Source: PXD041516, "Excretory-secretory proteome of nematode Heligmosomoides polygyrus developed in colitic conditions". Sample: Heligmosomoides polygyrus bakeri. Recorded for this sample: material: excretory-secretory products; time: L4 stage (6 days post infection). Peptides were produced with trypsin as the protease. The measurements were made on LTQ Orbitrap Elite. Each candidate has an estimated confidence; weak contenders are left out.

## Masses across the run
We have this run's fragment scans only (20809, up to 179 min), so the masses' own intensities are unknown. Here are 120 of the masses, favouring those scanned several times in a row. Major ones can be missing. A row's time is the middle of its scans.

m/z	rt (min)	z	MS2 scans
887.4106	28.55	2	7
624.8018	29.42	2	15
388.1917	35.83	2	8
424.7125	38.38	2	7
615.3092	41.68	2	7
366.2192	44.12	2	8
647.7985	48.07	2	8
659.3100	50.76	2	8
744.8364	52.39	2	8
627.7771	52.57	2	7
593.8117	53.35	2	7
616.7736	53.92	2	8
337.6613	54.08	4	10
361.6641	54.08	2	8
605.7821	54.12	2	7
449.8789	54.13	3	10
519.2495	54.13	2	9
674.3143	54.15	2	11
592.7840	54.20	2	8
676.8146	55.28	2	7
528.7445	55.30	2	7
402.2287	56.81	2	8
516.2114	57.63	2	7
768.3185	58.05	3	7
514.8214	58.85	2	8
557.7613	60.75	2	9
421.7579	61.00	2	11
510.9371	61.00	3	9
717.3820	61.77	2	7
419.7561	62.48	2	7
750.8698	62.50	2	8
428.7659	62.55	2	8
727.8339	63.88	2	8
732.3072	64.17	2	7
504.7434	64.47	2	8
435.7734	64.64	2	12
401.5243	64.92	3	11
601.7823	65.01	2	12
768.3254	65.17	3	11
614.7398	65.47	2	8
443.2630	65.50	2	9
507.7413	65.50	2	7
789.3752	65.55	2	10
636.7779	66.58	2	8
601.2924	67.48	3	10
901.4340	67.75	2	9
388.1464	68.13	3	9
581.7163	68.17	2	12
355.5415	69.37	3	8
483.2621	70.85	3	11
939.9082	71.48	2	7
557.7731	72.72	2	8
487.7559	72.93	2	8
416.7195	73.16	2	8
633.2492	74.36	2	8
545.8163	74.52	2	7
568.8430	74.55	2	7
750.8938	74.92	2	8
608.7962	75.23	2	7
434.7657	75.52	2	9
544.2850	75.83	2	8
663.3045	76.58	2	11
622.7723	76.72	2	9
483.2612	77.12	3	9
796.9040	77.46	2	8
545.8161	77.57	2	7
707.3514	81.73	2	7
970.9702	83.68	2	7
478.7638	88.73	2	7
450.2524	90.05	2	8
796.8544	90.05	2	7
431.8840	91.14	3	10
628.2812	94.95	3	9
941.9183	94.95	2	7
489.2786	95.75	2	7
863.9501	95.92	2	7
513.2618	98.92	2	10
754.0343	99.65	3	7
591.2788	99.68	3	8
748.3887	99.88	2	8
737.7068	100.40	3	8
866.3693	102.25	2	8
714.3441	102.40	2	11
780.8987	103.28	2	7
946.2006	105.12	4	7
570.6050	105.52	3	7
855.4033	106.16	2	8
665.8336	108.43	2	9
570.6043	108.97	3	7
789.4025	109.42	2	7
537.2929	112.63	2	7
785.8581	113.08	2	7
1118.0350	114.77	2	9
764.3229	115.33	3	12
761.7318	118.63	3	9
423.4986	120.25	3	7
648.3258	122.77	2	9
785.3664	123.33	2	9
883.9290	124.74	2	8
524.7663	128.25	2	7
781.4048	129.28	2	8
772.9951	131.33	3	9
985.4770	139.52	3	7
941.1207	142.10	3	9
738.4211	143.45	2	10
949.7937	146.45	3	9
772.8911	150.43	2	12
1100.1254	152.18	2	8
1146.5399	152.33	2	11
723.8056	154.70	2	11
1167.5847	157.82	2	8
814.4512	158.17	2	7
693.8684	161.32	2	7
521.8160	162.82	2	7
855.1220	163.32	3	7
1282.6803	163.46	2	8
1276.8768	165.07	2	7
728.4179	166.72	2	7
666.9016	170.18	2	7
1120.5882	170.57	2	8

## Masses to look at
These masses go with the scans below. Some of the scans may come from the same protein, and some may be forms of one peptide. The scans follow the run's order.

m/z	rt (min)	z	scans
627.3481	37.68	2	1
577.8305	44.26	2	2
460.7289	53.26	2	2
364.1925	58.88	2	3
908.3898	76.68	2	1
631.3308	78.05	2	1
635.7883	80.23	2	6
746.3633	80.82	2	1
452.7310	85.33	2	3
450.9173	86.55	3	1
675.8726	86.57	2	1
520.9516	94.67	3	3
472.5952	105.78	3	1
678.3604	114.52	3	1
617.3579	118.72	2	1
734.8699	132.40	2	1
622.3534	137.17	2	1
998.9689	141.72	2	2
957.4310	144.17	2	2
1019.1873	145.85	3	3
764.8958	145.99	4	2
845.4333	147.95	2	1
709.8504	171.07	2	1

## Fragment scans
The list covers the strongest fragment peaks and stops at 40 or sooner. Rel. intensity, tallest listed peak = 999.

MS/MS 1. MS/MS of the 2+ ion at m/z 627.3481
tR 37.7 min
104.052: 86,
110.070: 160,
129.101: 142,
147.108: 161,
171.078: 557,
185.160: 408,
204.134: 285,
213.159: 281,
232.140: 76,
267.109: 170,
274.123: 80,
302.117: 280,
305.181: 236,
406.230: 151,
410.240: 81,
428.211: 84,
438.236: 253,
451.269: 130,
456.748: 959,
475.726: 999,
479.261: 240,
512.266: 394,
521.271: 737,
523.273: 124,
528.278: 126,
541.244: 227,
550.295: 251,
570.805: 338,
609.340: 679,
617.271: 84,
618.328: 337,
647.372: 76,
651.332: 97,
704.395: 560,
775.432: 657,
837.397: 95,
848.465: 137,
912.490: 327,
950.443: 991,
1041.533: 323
Annotation: {"110.070": "immonium H", "129.101": "y1-18", "204.134": "y2", "213.159": "b2", "267.109": "internal EH", "305.181": "y3", "406.230": "y4", "451.269": "a4", "456.748": "y10^2", "479.261": "b4", "512.266": "y11-18^2", "521.271": "y11^2", "550.295": "b5", "570.805": "y12^2", "647.372": "y7", "704.395": "y8", "775.432": "y9", "848.465": "b9", "912.490": "y10", "1041.533": "y11"}
Hits: {"LVEHAGGIATTGK": "99%"}
Source protein: Fructose-1,6-bisphosphatase 1 (HPBE_LOCUS819, A0A183F3S6)

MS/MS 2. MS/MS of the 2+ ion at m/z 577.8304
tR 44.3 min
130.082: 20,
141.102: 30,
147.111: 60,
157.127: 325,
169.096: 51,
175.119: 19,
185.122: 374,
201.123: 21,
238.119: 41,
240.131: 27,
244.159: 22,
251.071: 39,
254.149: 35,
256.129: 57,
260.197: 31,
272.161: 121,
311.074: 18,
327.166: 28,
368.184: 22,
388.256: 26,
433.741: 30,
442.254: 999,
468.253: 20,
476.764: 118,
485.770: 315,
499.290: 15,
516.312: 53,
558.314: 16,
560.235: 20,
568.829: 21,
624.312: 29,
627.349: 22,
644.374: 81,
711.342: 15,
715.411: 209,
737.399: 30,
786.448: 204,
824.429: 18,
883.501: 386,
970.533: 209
Annotation: {"141.102": "internal PA-28", "147.111": "y1", "169.096": "internal PA", "201.123": "internal LS", "238.119": "internal SPA-18", "254.149": "b3-18", "256.129": "internal SPA", "260.197": "y2", "272.161": "b3", "327.166": "internal SPAA", "388.256": "y3", "433.741": "y8-17^2", "442.254": "y8^2", "476.764": "y9-18^2", "485.770": "y9^2", "499.290": "y4-17", "516.312": "y4", "568.829": "p-18^2", "624.312": "internal PAAQQQ", "627.349": "y5-17", "644.374": "y5", "715.411": "y6", "786.448": "y7", "883.501": "y8", "970.533": "y9"}
Hits: {"ALSPAAQQQLK": "99%"}
Source protein: Fatty-acid and retinol-binding protein 1 (HPBE_LOCUS12591, A0A3P8D9C1)

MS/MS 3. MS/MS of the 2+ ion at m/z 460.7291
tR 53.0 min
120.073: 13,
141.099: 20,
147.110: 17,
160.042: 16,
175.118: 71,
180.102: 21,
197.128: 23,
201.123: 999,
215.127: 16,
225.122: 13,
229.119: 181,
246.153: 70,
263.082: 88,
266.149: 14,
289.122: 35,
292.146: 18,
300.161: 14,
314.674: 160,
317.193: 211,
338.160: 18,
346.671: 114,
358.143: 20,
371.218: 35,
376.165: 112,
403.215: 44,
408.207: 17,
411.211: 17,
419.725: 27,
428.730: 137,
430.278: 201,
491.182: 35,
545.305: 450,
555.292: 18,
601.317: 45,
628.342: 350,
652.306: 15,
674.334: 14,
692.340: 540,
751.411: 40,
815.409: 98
Annotation: {"175.118": "y1", "201.123": "a2", "229.119": "b2", "246.153": "y2", "314.674": "y6-64^2", "317.193": "y3", "338.160": "y6-17^2", "346.671": "y6^2", "358.143": "b3-18", "371.218": "y7-64^2", "403.215": "y7^2", "428.730": "p-64^2", "430.278": "y4", "491.182": "b4", "545.305": "y5", "628.342": "y6-64", "674.334": "y6-18", "692.340": "y6"}
Hits: {"DIM[Oxidation]DLAAR": "99%"}
Source protein: SCP domain-containing protein (HPBE_LOCUS21667, A0A183GGP9)

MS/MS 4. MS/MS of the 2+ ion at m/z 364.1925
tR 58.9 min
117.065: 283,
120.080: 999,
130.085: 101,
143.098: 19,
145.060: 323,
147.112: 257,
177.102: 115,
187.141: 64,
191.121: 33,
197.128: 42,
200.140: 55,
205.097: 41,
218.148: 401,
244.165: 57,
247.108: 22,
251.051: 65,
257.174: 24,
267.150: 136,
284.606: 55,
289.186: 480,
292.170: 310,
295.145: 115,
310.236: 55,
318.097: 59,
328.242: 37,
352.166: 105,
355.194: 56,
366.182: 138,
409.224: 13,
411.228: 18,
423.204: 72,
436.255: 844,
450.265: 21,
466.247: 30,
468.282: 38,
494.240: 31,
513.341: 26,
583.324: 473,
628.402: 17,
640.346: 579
Annotation: {"117.065": "a2", "120.080": "immonium F", "130.085": "y1-17", "145.060": "b2", "147.112": "y1", "177.102": "internal GF-28", "200.140": "y2-18", "205.097": "internal GF", "218.148": "y2", "267.150": "internal FF-28", "289.186": "y3", "292.170": "y5^2", "295.145": "internal FF", "352.166": "internal GFF", "355.194": "p-18^2", "366.182": "internal FFA", "423.204": "internal GFFA", "436.255": "y4", "583.324": "y5", "640.346": "y6"}
Hits: {"SGFFAAK": "99%"}
Source protein: Profilin (HPBE_LOCUS5595, A0A183FG55)

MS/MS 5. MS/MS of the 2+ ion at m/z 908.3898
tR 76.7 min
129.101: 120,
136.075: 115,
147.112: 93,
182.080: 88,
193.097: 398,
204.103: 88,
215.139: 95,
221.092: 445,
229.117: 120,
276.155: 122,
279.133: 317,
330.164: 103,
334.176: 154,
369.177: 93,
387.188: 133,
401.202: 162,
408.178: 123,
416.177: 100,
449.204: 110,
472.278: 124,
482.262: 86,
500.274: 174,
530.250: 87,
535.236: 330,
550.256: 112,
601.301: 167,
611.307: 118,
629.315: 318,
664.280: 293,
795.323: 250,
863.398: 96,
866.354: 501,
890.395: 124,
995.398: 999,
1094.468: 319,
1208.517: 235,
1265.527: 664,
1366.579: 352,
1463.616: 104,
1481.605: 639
Annotation: {"129.101": "y1-18", "136.075": "immonium Y", "147.112": "y1", "193.097": "a2", "221.092": "b2", "229.117": "internal ID", "276.155": "y2", "330.164": "internal IDT", "334.176": "b3", "387.188": "internal IDTG", "449.204": "b4", "535.236": "y5", "550.256": "b5", "664.280": "y6", "795.323": "y7", "866.354": "y8", "995.398": "y9", "1094.468": "y10", "1208.517": "y11", "1265.527": "y12", "1366.579": "y13", "1481.605": "y14"}
Hits: {"GYIDTGNVEAMEGSDEK at M+1": "99%"}
Source protein: SH3 domain-containing protein (A0A183FIV8)

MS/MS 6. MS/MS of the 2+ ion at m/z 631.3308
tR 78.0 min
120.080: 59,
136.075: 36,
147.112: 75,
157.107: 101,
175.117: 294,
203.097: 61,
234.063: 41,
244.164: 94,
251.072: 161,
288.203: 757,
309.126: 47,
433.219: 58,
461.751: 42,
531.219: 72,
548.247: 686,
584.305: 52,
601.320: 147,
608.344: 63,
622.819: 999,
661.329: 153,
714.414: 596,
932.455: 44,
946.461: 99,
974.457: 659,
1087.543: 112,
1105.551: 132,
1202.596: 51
Annotation: {"120.080": "immonium F", "157.107": "y1-18", "175.117": "y1", "288.203": "y2", "433.219": "b3", "531.219": "b4-17", "548.247": "b4", "584.305": "y5-17", "622.819": "p-17^2", "661.329": "b5", "714.414": "y6", "946.461": "a8", "974.457": "b8", "1087.543": "b9", "1105.551": "y9"}
Hits: {"RFEDIPSEIR": "99%"}
Source protein: Fatty-acid and retinol-binding protein 1 (HPBE_LOCUS12591, A0A3P8D9C1)

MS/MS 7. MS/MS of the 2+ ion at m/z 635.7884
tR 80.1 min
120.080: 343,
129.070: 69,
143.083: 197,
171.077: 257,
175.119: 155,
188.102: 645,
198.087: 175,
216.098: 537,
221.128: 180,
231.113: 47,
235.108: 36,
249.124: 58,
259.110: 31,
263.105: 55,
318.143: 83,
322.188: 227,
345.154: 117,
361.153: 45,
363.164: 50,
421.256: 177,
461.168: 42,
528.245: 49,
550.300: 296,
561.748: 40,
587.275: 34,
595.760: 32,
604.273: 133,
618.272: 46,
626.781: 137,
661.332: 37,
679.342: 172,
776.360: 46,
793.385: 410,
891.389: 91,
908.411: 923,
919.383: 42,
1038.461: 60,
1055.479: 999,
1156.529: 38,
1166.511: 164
Annotation: no assignments
Hits: unknown

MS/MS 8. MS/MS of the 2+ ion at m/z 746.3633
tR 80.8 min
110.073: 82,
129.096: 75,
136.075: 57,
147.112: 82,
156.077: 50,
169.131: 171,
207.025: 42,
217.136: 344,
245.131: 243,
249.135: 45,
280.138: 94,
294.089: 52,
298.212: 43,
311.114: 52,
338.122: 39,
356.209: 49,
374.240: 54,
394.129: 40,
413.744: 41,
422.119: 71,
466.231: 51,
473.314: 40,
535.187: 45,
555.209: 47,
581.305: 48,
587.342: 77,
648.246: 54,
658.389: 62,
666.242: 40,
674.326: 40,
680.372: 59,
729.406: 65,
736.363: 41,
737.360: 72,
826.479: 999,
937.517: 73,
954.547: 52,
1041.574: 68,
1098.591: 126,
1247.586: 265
Annotation: {"147.112": "y1", "207.025": "internal C[Methylthio]G", "217.136": "a2", "245.131": "b2", "374.240": "y3", "394.129": "b3", "413.744": "y8^2", "422.119": "internal C[Methylthio]GSQ", "473.314": "y4", "581.305": "internal PAANVQ", "658.389": "y6", "666.242": "b6", "737.360": "p-18^2", "826.479": "y8", "937.517": "y9-17", "954.547": "y9", "1041.574": "y10", "1098.591": "y11", "1247.586": "y12"}
Hits: {"LMC[Methylthio]GSQPAANVQVK": "90%"}
Source protein: Transthyretin-like family protein (HPBE_LOCUS19492, A0A183GBK8)

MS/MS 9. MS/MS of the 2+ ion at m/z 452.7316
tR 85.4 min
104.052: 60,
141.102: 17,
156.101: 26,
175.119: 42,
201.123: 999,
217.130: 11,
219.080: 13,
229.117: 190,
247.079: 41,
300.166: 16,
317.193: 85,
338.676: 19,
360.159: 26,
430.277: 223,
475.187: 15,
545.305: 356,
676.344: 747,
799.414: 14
Relative to scan 3, the neutral mass is about 16.00 Da lighter. The peaks in common include scan 3's b2, y1, y3, y4 and y5. Shifted by that mass, divided by the ion's charge: that scan's b4 to 475.187, y6 to 676.344, y6^2 to 338.676.
Annotation: {"104.052": "immonium M", "175.119": "y1", "201.123": "a2", "229.117": "b2", "300.166": "y3-17", "317.193": "y3", "338.676": "y6^2", "360.159": "b3", "430.277": "y4", "475.187": "b4", "545.305": "y5", "676.344": "y6"}
Hits: {"DIMDLAAR": "99%"}
Source protein: SCP domain-containing protein (HPBE_LOCUS21667, A0A183GGP9)

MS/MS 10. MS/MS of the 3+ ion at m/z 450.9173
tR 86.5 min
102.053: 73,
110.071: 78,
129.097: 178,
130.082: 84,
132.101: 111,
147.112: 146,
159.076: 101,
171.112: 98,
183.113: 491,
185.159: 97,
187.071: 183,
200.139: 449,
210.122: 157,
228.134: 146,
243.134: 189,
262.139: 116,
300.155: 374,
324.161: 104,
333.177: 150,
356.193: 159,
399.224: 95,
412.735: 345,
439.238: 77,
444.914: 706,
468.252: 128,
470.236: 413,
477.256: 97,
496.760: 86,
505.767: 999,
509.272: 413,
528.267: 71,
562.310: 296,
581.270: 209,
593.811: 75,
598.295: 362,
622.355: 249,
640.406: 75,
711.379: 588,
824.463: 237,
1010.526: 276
Annotation: {"110.071": "immonium H", "147.112": "y1", "159.076": "internal GE-28", "171.112": "internal IG", "187.071": "internal GE", "200.139": "a2", "210.122": "b2-18", "228.134": "b2", "243.134": "internal EI", "262.139": "y2", "300.155": "internal IGE", "333.177": "y3", "356.193": "y6^2", "399.224": "internal VIGE", "412.735": "y7^2", "444.914": "p-18^3", "468.252": "y8-18^2", "470.236": "y4", "477.256": "y8^2", "496.760": "y9-18^2", "505.767": "y9^2", "509.272": "b5-18", "562.310": "y10^2", "581.270": "y5-17", "593.811": "b11-18^2", "598.295": "y5", "622.355": "b6-18", "711.379": "y6", "824.463": "y7", "1010.526": "y9"}
Hits: {"QVIGEILQHADK": "99%"}
Source protein: Fatty-acid and retinol-binding protein 1 (HPBE_LOCUS12591, A0A3P8D9C1)

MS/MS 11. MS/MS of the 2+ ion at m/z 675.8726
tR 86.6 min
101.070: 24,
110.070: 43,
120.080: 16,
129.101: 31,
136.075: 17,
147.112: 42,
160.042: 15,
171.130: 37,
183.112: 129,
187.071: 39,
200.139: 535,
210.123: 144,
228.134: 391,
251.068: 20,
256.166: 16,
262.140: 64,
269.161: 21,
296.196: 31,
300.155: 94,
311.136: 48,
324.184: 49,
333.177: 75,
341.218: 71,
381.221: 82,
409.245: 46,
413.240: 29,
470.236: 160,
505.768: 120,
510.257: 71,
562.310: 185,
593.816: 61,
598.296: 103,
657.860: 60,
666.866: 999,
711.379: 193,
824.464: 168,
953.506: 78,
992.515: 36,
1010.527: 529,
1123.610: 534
The same neutral mass as scan 10, in a different charge state and at about the same time. Shared peaks include scan 10's y3, y4, y5, y6, y7, y9, y9^2 and y10^2.
Annotation: {"101.070": "a1", "110.070": "immonium H", "129.101": "y1-18", "147.112": "y1", "187.071": "internal GE", "200.139": "a2", "210.123": "b2-18", "228.134": "b2", "262.140": "y2", "300.155": "internal IGE", "333.177": "y3", "341.218": "b3", "413.240": "internal IGEI", "470.236": "y4", "505.768": "y9^2", "510.257": "b5-17", "562.310": "y10^2", "593.816": "b11-18^2", "598.296": "y5", "666.866": "p-18^2", "711.379": "y6", "824.464": "y7", "953.506": "y8", "992.515": "y9-18", "1010.527": "y9", "1123.610": "y10"}
Hits: {"QVIGEILQHADK": "99%"}
Source protein: Fatty-acid and retinol-binding protein 1 (HPBE_LOCUS12591, A0A3P8D9C1)

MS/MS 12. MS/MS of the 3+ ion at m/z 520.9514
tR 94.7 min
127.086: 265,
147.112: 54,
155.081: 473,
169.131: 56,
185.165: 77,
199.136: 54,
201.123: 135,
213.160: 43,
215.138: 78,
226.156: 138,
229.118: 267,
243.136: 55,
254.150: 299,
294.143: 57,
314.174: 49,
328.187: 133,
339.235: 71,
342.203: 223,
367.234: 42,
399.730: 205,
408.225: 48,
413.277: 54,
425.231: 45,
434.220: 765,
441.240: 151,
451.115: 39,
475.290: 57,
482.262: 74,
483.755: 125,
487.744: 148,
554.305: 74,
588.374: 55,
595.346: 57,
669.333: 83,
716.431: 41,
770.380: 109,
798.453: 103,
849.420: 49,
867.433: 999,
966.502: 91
Annotation: {"127.086": "a2", "155.081": "b2", "185.165": "internal VL-28", "201.123": "internal LD-28", "213.160": "internal VL", "226.156": "a3", "229.118": "internal LD", "254.150": "b3", "328.187": "internal VLD", "342.203": "internal LDI", "367.234": "b4", "434.220": "y7^2", "482.262": "b5", "483.755": "y8^2", "554.305": "y4", "595.346": "b6", "669.333": "y5", "770.380": "y6", "849.420": "y7-18", "867.433": "y7", "966.502": "y8"}
Hits: {"GPVLDIVPTDIHER": "99%"}
Source protein: Fructose-1,6-bisphosphatase 1 (HPBE_LOCUS819, A0A183F3S6)

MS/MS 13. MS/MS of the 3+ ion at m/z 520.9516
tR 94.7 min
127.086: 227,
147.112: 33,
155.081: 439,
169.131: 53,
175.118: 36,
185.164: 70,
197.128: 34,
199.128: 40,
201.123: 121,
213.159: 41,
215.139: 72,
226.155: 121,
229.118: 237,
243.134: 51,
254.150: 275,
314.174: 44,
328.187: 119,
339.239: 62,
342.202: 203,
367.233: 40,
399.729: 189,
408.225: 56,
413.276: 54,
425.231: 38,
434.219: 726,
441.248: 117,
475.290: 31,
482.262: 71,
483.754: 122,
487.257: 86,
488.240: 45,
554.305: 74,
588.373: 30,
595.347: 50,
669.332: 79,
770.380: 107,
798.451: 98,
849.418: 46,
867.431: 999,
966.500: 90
The same precursor as scan 12 and at about the same time. Shared peaks include scan 12's b6, y4, y5, y6, y7, y7^2, y8 and y8^2.
Annotation: {"127.086": "a2", "155.081": "b2", "175.118": "y1", "185.164": "internal VL-28", "197.128": "internal PV", "201.123": "internal LD-28", "213.159": "internal VL", "226.155": "a3", "229.118": "internal LD", "254.150": "b3", "328.187": "internal VLD", "339.239": "a4", "342.202": "internal LDI", "367.233": "b4", "434.219": "y7^2", "482.262": "b5", "483.754": "y8^2", "554.305": "y4", "595.347": "b6", "669.332": "y5", "770.380": "y6", "849.418": "y7-18", "867.431": "y7", "966.500": "y8"}
Hits: {"GPVLDIVPTDIHER": "99%"}
Source protein: Fructose-1,6-bisphosphatase 1 (HPBE_LOCUS819, A0A183F3S6)

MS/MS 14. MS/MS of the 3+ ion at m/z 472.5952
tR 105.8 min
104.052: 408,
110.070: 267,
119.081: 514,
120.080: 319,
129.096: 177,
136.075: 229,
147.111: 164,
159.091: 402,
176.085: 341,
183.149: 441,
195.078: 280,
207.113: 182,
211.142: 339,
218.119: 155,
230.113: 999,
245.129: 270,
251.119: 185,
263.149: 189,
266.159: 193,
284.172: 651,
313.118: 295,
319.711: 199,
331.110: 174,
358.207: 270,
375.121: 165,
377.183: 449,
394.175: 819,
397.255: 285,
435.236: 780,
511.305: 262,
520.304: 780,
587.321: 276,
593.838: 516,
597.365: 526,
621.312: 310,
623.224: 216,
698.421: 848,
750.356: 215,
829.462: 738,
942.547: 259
Annotation: {"104.052": "immonium M", "110.070": "immonium H", "120.080": "immonium F", "147.111": "y1", "230.113": "b2", "245.129": "internal FP", "266.159": "y2-18", "284.172": "y2", "377.183": "b3", "397.255": "y3", "520.304": "y9^2", "587.321": "b5", "593.838": "y10^2", "698.421": "y6", "829.462": "y7", "942.547": "y8"}
Hits: {"TQFPIMTSIIHK": "99%"}
Source protein: Fatty-acid and retinol-binding protein 1 (HPBE_LOCUS12591, A0A3P8D9C1)

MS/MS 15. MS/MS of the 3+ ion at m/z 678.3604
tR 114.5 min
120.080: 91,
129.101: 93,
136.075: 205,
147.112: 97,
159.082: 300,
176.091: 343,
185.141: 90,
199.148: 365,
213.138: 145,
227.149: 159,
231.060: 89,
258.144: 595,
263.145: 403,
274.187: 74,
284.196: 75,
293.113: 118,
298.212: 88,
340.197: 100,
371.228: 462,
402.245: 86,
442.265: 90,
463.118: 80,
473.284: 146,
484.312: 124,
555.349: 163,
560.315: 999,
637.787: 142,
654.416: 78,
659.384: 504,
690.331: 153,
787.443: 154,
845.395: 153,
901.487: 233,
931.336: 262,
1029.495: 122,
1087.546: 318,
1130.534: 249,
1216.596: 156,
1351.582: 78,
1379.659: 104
Annotation: {"136.075": "immonium Y", "258.144": "b3", "274.187": "y2", "284.196": "internal AVL", "293.113": "internal YE", "298.212": "internal LIA", "371.228": "b4", "402.245": "y3", "473.284": "y4", "484.312": "b5", "555.349": "b6", "560.315": "y5", "654.416": "b7", "659.384": "y6", "690.331": "y12^2", "787.443": "y7", "901.487": "y8", "1087.546": "y10", "1216.596": "y11", "1379.659": "y12"}
Hits: {"SAVLIAVYEGENQVSAQVR": "99%"}
Source protein: Profilin (HPBE_LOCUS5595, A0A183FG55)

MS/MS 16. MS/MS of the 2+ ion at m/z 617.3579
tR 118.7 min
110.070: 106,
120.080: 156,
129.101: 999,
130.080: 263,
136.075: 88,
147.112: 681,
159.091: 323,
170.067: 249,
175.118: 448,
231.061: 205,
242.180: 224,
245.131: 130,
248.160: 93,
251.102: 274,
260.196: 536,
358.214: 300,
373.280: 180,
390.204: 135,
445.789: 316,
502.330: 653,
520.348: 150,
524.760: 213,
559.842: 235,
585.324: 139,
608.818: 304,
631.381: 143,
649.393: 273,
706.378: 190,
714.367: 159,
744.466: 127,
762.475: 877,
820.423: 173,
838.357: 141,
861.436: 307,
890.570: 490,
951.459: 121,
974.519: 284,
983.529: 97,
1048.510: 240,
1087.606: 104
Annotation: {"120.080": "immonium F", "129.101": "y1-18", "147.112": "y1", "231.061": "b2", "260.196": "y2", "373.280": "y3", "390.204": "internal LEF", "445.789": "y7^2", "502.330": "y8^2", "520.348": "y4", "559.842": "y9^2", "585.324": "b5", "631.381": "y5-18", "649.393": "y5", "714.367": "b6", "744.466": "y6-18", "762.475": "y6", "861.436": "b7", "890.570": "y7", "974.519": "b8", "1087.606": "b9"}
Hits: {"DDLKLEFLLK": "99%"}
Source protein: SCP domain-containing protein (HPBE_LOCUS21667, A0A183GGP9)

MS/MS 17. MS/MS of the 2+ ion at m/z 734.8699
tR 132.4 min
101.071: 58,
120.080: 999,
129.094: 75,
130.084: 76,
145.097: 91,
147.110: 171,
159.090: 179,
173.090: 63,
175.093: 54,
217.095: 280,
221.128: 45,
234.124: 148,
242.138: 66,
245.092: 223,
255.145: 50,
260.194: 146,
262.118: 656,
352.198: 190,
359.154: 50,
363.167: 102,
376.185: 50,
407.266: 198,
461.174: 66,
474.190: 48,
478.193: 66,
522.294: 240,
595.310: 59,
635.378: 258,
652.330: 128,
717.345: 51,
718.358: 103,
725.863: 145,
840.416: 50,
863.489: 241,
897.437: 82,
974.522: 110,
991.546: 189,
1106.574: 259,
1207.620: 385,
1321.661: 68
Annotation: {"101.071": "immonium Q", "120.080": "immonium F", "234.124": "a2", "245.092": "b2-17", "260.194": "y2", "262.118": "b2", "363.167": "b3", "376.185": "internal LDF", "407.266": "y3", "478.193": "b4", "522.294": "y4", "595.310": "y10-18^2", "635.378": "y5", "652.330": "y11-18^2", "725.863": "p-18^2", "863.489": "y7", "974.522": "y8-17", "991.546": "y8", "1106.574": "y9", "1207.620": "y10", "1321.661": "y11"}
Hits: {"FNTDQEVLDFLK": "99%"}
Source protein: Fatty-acid and retinol-binding protein 1 (HPBE_LOCUS12591, A0A3P8D9C1)

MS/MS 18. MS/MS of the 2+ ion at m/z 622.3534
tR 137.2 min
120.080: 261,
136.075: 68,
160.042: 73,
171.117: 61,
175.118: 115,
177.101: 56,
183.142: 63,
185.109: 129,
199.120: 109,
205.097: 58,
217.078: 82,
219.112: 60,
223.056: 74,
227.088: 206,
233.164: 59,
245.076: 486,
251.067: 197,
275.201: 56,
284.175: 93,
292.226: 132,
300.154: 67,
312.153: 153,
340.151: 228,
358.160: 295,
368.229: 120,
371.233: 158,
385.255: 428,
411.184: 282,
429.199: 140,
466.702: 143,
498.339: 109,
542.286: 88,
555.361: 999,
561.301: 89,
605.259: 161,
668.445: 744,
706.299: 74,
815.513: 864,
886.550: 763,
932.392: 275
Annotation: {"120.080": "immonium F", "175.118": "y1", "219.112": "internal AF", "245.076": "b2", "300.154": "internal DIA", "340.151": "b3-18", "358.160": "b3", "368.229": "y3-17", "385.255": "y3", "411.184": "b4-18", "429.199": "b4", "498.339": "y4", "555.361": "y5", "668.445": "y6", "815.513": "y7", "886.550": "y8"}
Hits: {"EDIAFLGIPIR": "99%"}
Source protein: PB1 domain-containing protein (HPBE_LOCUS14765, A0A183G0W6)

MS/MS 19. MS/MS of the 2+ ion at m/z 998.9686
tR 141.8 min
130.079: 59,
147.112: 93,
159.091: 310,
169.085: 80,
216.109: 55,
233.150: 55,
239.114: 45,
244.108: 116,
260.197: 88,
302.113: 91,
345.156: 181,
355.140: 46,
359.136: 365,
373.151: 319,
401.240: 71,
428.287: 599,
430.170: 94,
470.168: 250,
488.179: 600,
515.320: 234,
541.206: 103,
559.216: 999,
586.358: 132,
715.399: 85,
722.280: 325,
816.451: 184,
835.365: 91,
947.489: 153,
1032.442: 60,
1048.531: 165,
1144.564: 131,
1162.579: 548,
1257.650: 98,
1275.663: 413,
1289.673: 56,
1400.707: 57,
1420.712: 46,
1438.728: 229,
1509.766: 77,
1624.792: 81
Annotation: {"147.112": "y1", "159.091": "immonium W", "244.108": "internal GW", "260.197": "y2", "302.113": "internal WD", "345.156": "a3", "355.140": "b3-18", "359.136": "internal GWD", "373.151": "b3", "428.287": "y4", "430.170": "internal GWDA", "470.168": "b4-18", "488.179": "b4", "515.320": "y5", "541.206": "b5-18", "559.216": "b5", "586.358": "y6", "715.399": "y7", "722.280": "b6", "816.451": "y8", "835.365": "b7", "947.489": "y9", "1032.442": "b9-18", "1048.531": "y10", "1144.564": "y11-18", "1162.579": "y11", "1257.650": "y12-18", "1275.663": "y12", "1420.712": "y13-18", "1438.728": "y13", "1509.766": "y14", "1624.792": "y15"}
Hits: {"[Acetyl]-SGWDAYINTMTEASPAIK": "99%"}
Source protein: Profilin (HPBE_LOCUS5595, A0A183FG55)

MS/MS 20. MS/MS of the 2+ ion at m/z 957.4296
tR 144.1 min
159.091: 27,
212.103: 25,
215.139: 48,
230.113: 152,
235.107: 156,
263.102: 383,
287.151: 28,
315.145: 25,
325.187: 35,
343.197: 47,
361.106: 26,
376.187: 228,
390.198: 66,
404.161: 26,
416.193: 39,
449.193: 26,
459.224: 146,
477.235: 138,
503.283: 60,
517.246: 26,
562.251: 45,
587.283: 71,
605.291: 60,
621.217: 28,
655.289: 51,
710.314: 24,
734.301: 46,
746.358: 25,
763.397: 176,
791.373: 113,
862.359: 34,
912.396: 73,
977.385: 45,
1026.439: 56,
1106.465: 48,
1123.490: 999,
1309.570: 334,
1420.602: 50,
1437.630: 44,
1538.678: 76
Annotation: {"159.091": "immonium W", "212.103": "internal PN", "215.139": "internal IT", "230.113": "internal TQ", "235.107": "a2", "263.102": "b2", "287.151": "internal QW-28", "315.145": "internal QW", "325.187": "internal ITQ-18", "343.197": "internal ITQ", "376.187": "b3", "390.198": "y3", "416.193": "internal TQW", "459.224": "b4-18", "477.235": "b4", "503.283": "y4", "562.251": "y9^2", "587.283": "b5-18", "605.291": "b5", "621.217": "internal PNC[Methylthio]PY", "655.289": "y10^2", "710.314": "y11-18^2", "734.301": "internal PNC[Methylthio]PYL", "763.397": "y6", "791.373": "b6", "912.396": "y7", "1026.439": "y8", "1106.465": "y9-17", "1123.490": "y9", "1309.570": "y10", "1420.602": "y11-17", "1437.630": "y11", "1538.678": "y12"}
Hits: {"DFITQWPNC[Methylthio]PYLQDK": "99%"}
Source protein: SCP domain-containing protein (HPBE_LOCUS21667, A0A183GGP9)

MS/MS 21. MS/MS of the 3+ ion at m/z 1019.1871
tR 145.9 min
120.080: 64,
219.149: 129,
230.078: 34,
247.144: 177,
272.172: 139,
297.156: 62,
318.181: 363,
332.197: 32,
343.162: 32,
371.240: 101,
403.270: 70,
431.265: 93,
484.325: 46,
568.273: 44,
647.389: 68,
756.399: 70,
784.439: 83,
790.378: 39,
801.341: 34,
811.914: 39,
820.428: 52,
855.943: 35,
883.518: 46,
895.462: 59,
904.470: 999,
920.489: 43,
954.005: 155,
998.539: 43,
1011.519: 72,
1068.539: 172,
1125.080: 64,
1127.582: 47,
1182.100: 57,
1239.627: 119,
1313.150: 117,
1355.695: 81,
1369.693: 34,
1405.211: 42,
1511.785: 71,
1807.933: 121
Annotation: {"120.080": "immonium F", "219.149": "a2", "230.078": "internal DN", "247.144": "b2", "272.172": "y2", "297.156": "internal PAQ", "318.181": "b3", "332.197": "internal ALF", "343.162": "internal DNL", "371.240": "y3", "403.270": "a4", "431.265": "b4", "484.325": "y4", "568.273": "internal PAQGVD", "647.389": "y5", "756.399": "y13^2", "784.439": "y6", "790.378": "b7-17", "811.914": "y14-17^2", "820.428": "y14^2", "855.943": "y15^2", "883.518": "y7", "895.462": "y16-18^2", "904.470": "y16^2", "920.489": "b8", "954.005": "y17^2", "998.539": "y8", "1011.519": "y18^2", "1068.539": "y19^2", "1125.080": "y20^2", "1127.582": "y9", "1182.100": "y21^2", "1239.627": "y22^2", "1313.150": "y23^2", "1355.695": "y11", "1369.693": "y24^2", "1405.211": "y25^2", "1511.785": "y13", "1807.933": "y16"}
Hits: {"FVALFDNLNDVPAQGVDLEDVHYIVPR": "99%"}
Source protein: Profilin (HPBE_LOCUS5595, A0A183FG55)

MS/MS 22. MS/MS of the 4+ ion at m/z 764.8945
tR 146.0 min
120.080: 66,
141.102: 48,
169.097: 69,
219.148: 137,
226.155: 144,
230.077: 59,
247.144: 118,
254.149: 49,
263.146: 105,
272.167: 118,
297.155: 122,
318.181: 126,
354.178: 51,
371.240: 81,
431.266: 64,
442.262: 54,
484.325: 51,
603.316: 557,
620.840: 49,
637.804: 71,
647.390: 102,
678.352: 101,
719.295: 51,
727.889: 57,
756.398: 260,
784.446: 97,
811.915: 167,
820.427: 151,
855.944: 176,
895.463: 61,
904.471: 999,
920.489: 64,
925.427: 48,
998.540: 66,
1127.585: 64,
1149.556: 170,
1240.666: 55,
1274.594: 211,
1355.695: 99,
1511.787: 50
Annotation: {"120.080": "immonium F", "141.102": "internal PA-28", "169.097": "internal PA", "219.148": "a2", "230.077": "internal DN", "247.144": "b2", "297.155": "internal PAQ", "318.181": "b3", "354.178": "internal PAQG", "371.240": "y3", "431.266": "b4", "442.262": "y7^2", "484.325": "y4", "603.316": "y16^3", "620.840": "y10^2", "647.390": "y5", "678.352": "y11^2", "727.889": "y12^2", "756.398": "y13^2", "784.446": "y6", "811.915": "y14-17^2", "820.427": "y14^2", "855.944": "y15^2", "895.463": "y16-18^2", "904.471": "y16^2", "920.489": "b8", "998.540": "y8", "1127.585": "y9", "1149.556": "b10", "1240.666": "y10", "1355.695": "y11", "1511.787": "y13"}
Hits: {"FVALFDNLNDVPAQGVDLEDVHYIVPR at M+1": "99%"}
Source protein: Profilin (HPBE_LOCUS5595, A0A183FG55)

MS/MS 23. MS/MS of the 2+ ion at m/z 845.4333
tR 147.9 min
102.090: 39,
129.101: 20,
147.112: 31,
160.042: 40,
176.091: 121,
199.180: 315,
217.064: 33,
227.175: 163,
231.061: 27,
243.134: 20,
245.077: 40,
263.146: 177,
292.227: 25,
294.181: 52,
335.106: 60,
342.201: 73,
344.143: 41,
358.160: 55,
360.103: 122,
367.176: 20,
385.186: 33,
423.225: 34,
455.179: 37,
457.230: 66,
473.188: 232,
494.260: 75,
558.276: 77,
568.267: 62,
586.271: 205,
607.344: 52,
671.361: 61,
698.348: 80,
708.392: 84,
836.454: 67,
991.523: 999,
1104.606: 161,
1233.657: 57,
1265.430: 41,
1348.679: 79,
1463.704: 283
Annotation: {"129.101": "y1-18", "147.112": "y1", "199.180": "a2", "227.175": "b2", "231.061": "internal DD", "243.134": "internal EL", "245.077": "internal DE", "294.181": "y2", "342.201": "b3", "344.143": "internal LDD", "358.160": "internal DEL", "360.103": "internal DDE", "367.176": "internal PWT-18", "385.186": "internal PWT", "423.225": "y3", "457.230": "b4", "473.188": "internal LDDE", "494.260": "y4", "558.276": "a5", "586.271": "b5", "607.344": "y5", "698.348": "internal PWTLAE", "708.392": "y6", "991.523": "y8", "1104.606": "y9", "1233.657": "y10", "1348.679": "y11", "1463.704": "y12"}
Hits: {"LLDDELPWTLAEFK": "90%"}
Source protein: C-type lectin domain-containing protein (HPBE_LOCUS18938, A0A183GAB0)

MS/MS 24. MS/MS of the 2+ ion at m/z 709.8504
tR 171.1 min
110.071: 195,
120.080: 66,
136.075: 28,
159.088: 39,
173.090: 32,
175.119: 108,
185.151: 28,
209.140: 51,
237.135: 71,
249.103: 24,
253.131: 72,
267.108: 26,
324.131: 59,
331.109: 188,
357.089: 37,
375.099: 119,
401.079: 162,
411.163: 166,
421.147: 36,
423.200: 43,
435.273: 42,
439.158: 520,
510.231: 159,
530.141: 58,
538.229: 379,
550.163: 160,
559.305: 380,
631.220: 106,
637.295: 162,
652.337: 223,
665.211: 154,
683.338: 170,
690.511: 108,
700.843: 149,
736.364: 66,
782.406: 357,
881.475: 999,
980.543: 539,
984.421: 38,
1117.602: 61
Annotation: {"110.071": "immonium H", "120.080": "immonium F", "175.119": "y1", "209.140": "internal HV-28", "237.135": "internal HV", "267.108": "internal EH", "324.131": "internal GEH", "411.163": "a4", "421.147": "b4-18", "423.200": "internal GEHV", "435.273": "y3", "439.158": "b4", "510.231": "a5", "538.229": "b5", "559.305": "y9^2", "637.295": "b6", "652.337": "y11^2", "683.338": "y5", "700.843": "p-18^2", "736.364": "b7", "782.406": "y6", "881.475": "y7", "980.543": "y8", "984.421": "b9", "1117.602": "y9"}
Hits: {"DGEHVVVC[Methylthio]VFLR": "99%"}
Source protein: SCP domain-containing protein (HPBE_LOCUS21667, A0A183GGP9)

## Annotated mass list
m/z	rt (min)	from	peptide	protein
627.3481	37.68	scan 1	LVEHAGGIATTGK	Fructose-1,6-bisphosphatase 1 (A0A183F3S6)
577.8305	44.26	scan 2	ALSPAAQQQLK	Fatty-acid and retinol-binding protein 1 (A0A3P8D9C1)
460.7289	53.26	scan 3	DIM[Oxidation]DLAAR	SCP domain-containing protein (A0A183GGP9)
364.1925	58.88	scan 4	SGFFAAK	Profilin (A0A183FG55)
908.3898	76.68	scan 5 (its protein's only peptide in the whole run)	GYIDTGNVEAMEGSDEK at M+1	SH3 domain-containing protein (A0A183FIV8) (rests on one peptide)
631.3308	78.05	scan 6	RFEDIPSEIR	Fatty-acid and retinol-binding protein 1 (A0A3P8D9C1)
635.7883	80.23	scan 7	unassigned	-
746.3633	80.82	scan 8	LMC[Methylthio]GSQPAANVQVK	Transthyretin-like family protein (A0A183GBK8)
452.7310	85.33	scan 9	DIMDLAAR	SCP domain-containing protein (A0A183GGP9)
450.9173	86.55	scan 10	QVIGEILQHADK	Fatty-acid and retinol-binding protein 1 (A0A3P8D9C1)
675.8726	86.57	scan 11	QVIGEILQHADK	Fatty-acid and retinol-binding protein 1 (A0A3P8D9C1)
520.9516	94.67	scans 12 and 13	GPVLDIVPTDIHER	Fructose-1,6-bisphosphatase 1 (A0A183F3S6)
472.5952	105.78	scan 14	TQFPIMTSIIHK	Fatty-acid and retinol-binding protein 1 (A0A3P8D9C1)
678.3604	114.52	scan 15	SAVLIAVYEGENQVSAQVR	Profilin (A0A183FG55)
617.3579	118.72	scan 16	DDLKLEFLLK	SCP domain-containing protein (A0A183GGP9)
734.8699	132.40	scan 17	FNTDQEVLDFLK	Fatty-acid and retinol-binding protein 1 (A0A3P8D9C1)
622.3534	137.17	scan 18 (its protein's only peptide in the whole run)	EDIAFLGIPIR	PB1 domain-containing protein (A0A183G0W6) (rests on one peptide)
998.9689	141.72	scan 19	[Acetyl]-SGWDAYINTMTEASPAIK	Profilin (A0A183FG55)
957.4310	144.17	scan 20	DFITQWPNC[Methylthio]PYLQDK	SCP domain-containing protein (A0A183GGP9)
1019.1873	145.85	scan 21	FVALFDNLNDVPAQGVDLEDVHYIVPR	Profilin (A0A183FG55)
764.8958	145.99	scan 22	FVALFDNLNDVPAQGVDLEDVHYIVPR at M+1	Profilin (A0A183FG55)
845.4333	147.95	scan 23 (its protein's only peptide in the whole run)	LLDDELPWTLAEFK	C-type lectin domain-containing protein (A0A183GAB0) (rests on one peptide)
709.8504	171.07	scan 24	DGEHVVVC[Methylthio]VFLR	SCP domain-containing protein (A0A183GGP9)

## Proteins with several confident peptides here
- Scans 1, 12 and 13: 2 peptides of Fructose-1,6-bisphosphatase 1 (HPBE_LOCUS819, A0A183F3S6). These scans cover residues 247-273 of its 297 residues.
- Scans 2, 6, 10, 11, 14 and 17: 5 peptides of Fatty-acid and retinol-binding protein 1 (HPBE_LOCUS12591, A0A3P8D9C1). These scans cover residues 22-31, 51-74 and 159-181 of its 187 residues.
- Scans 3, 9, 16, 20 and 24: 4 peptides of SCP domain-containing protein (HPBE_LOCUS21667, A0A183GGP9). These scans cover residues 27-41, 44-53, 114-121 and 144-155 of its 155 residues.
- Scans 4, 15, 19, 21 and 22: 4 peptides of Profilin (HPBE_LOCUS5595, A0A183FG55). These scans cover residues 2-19, 51-77, 90-96 and 99-117 of its 132 residues.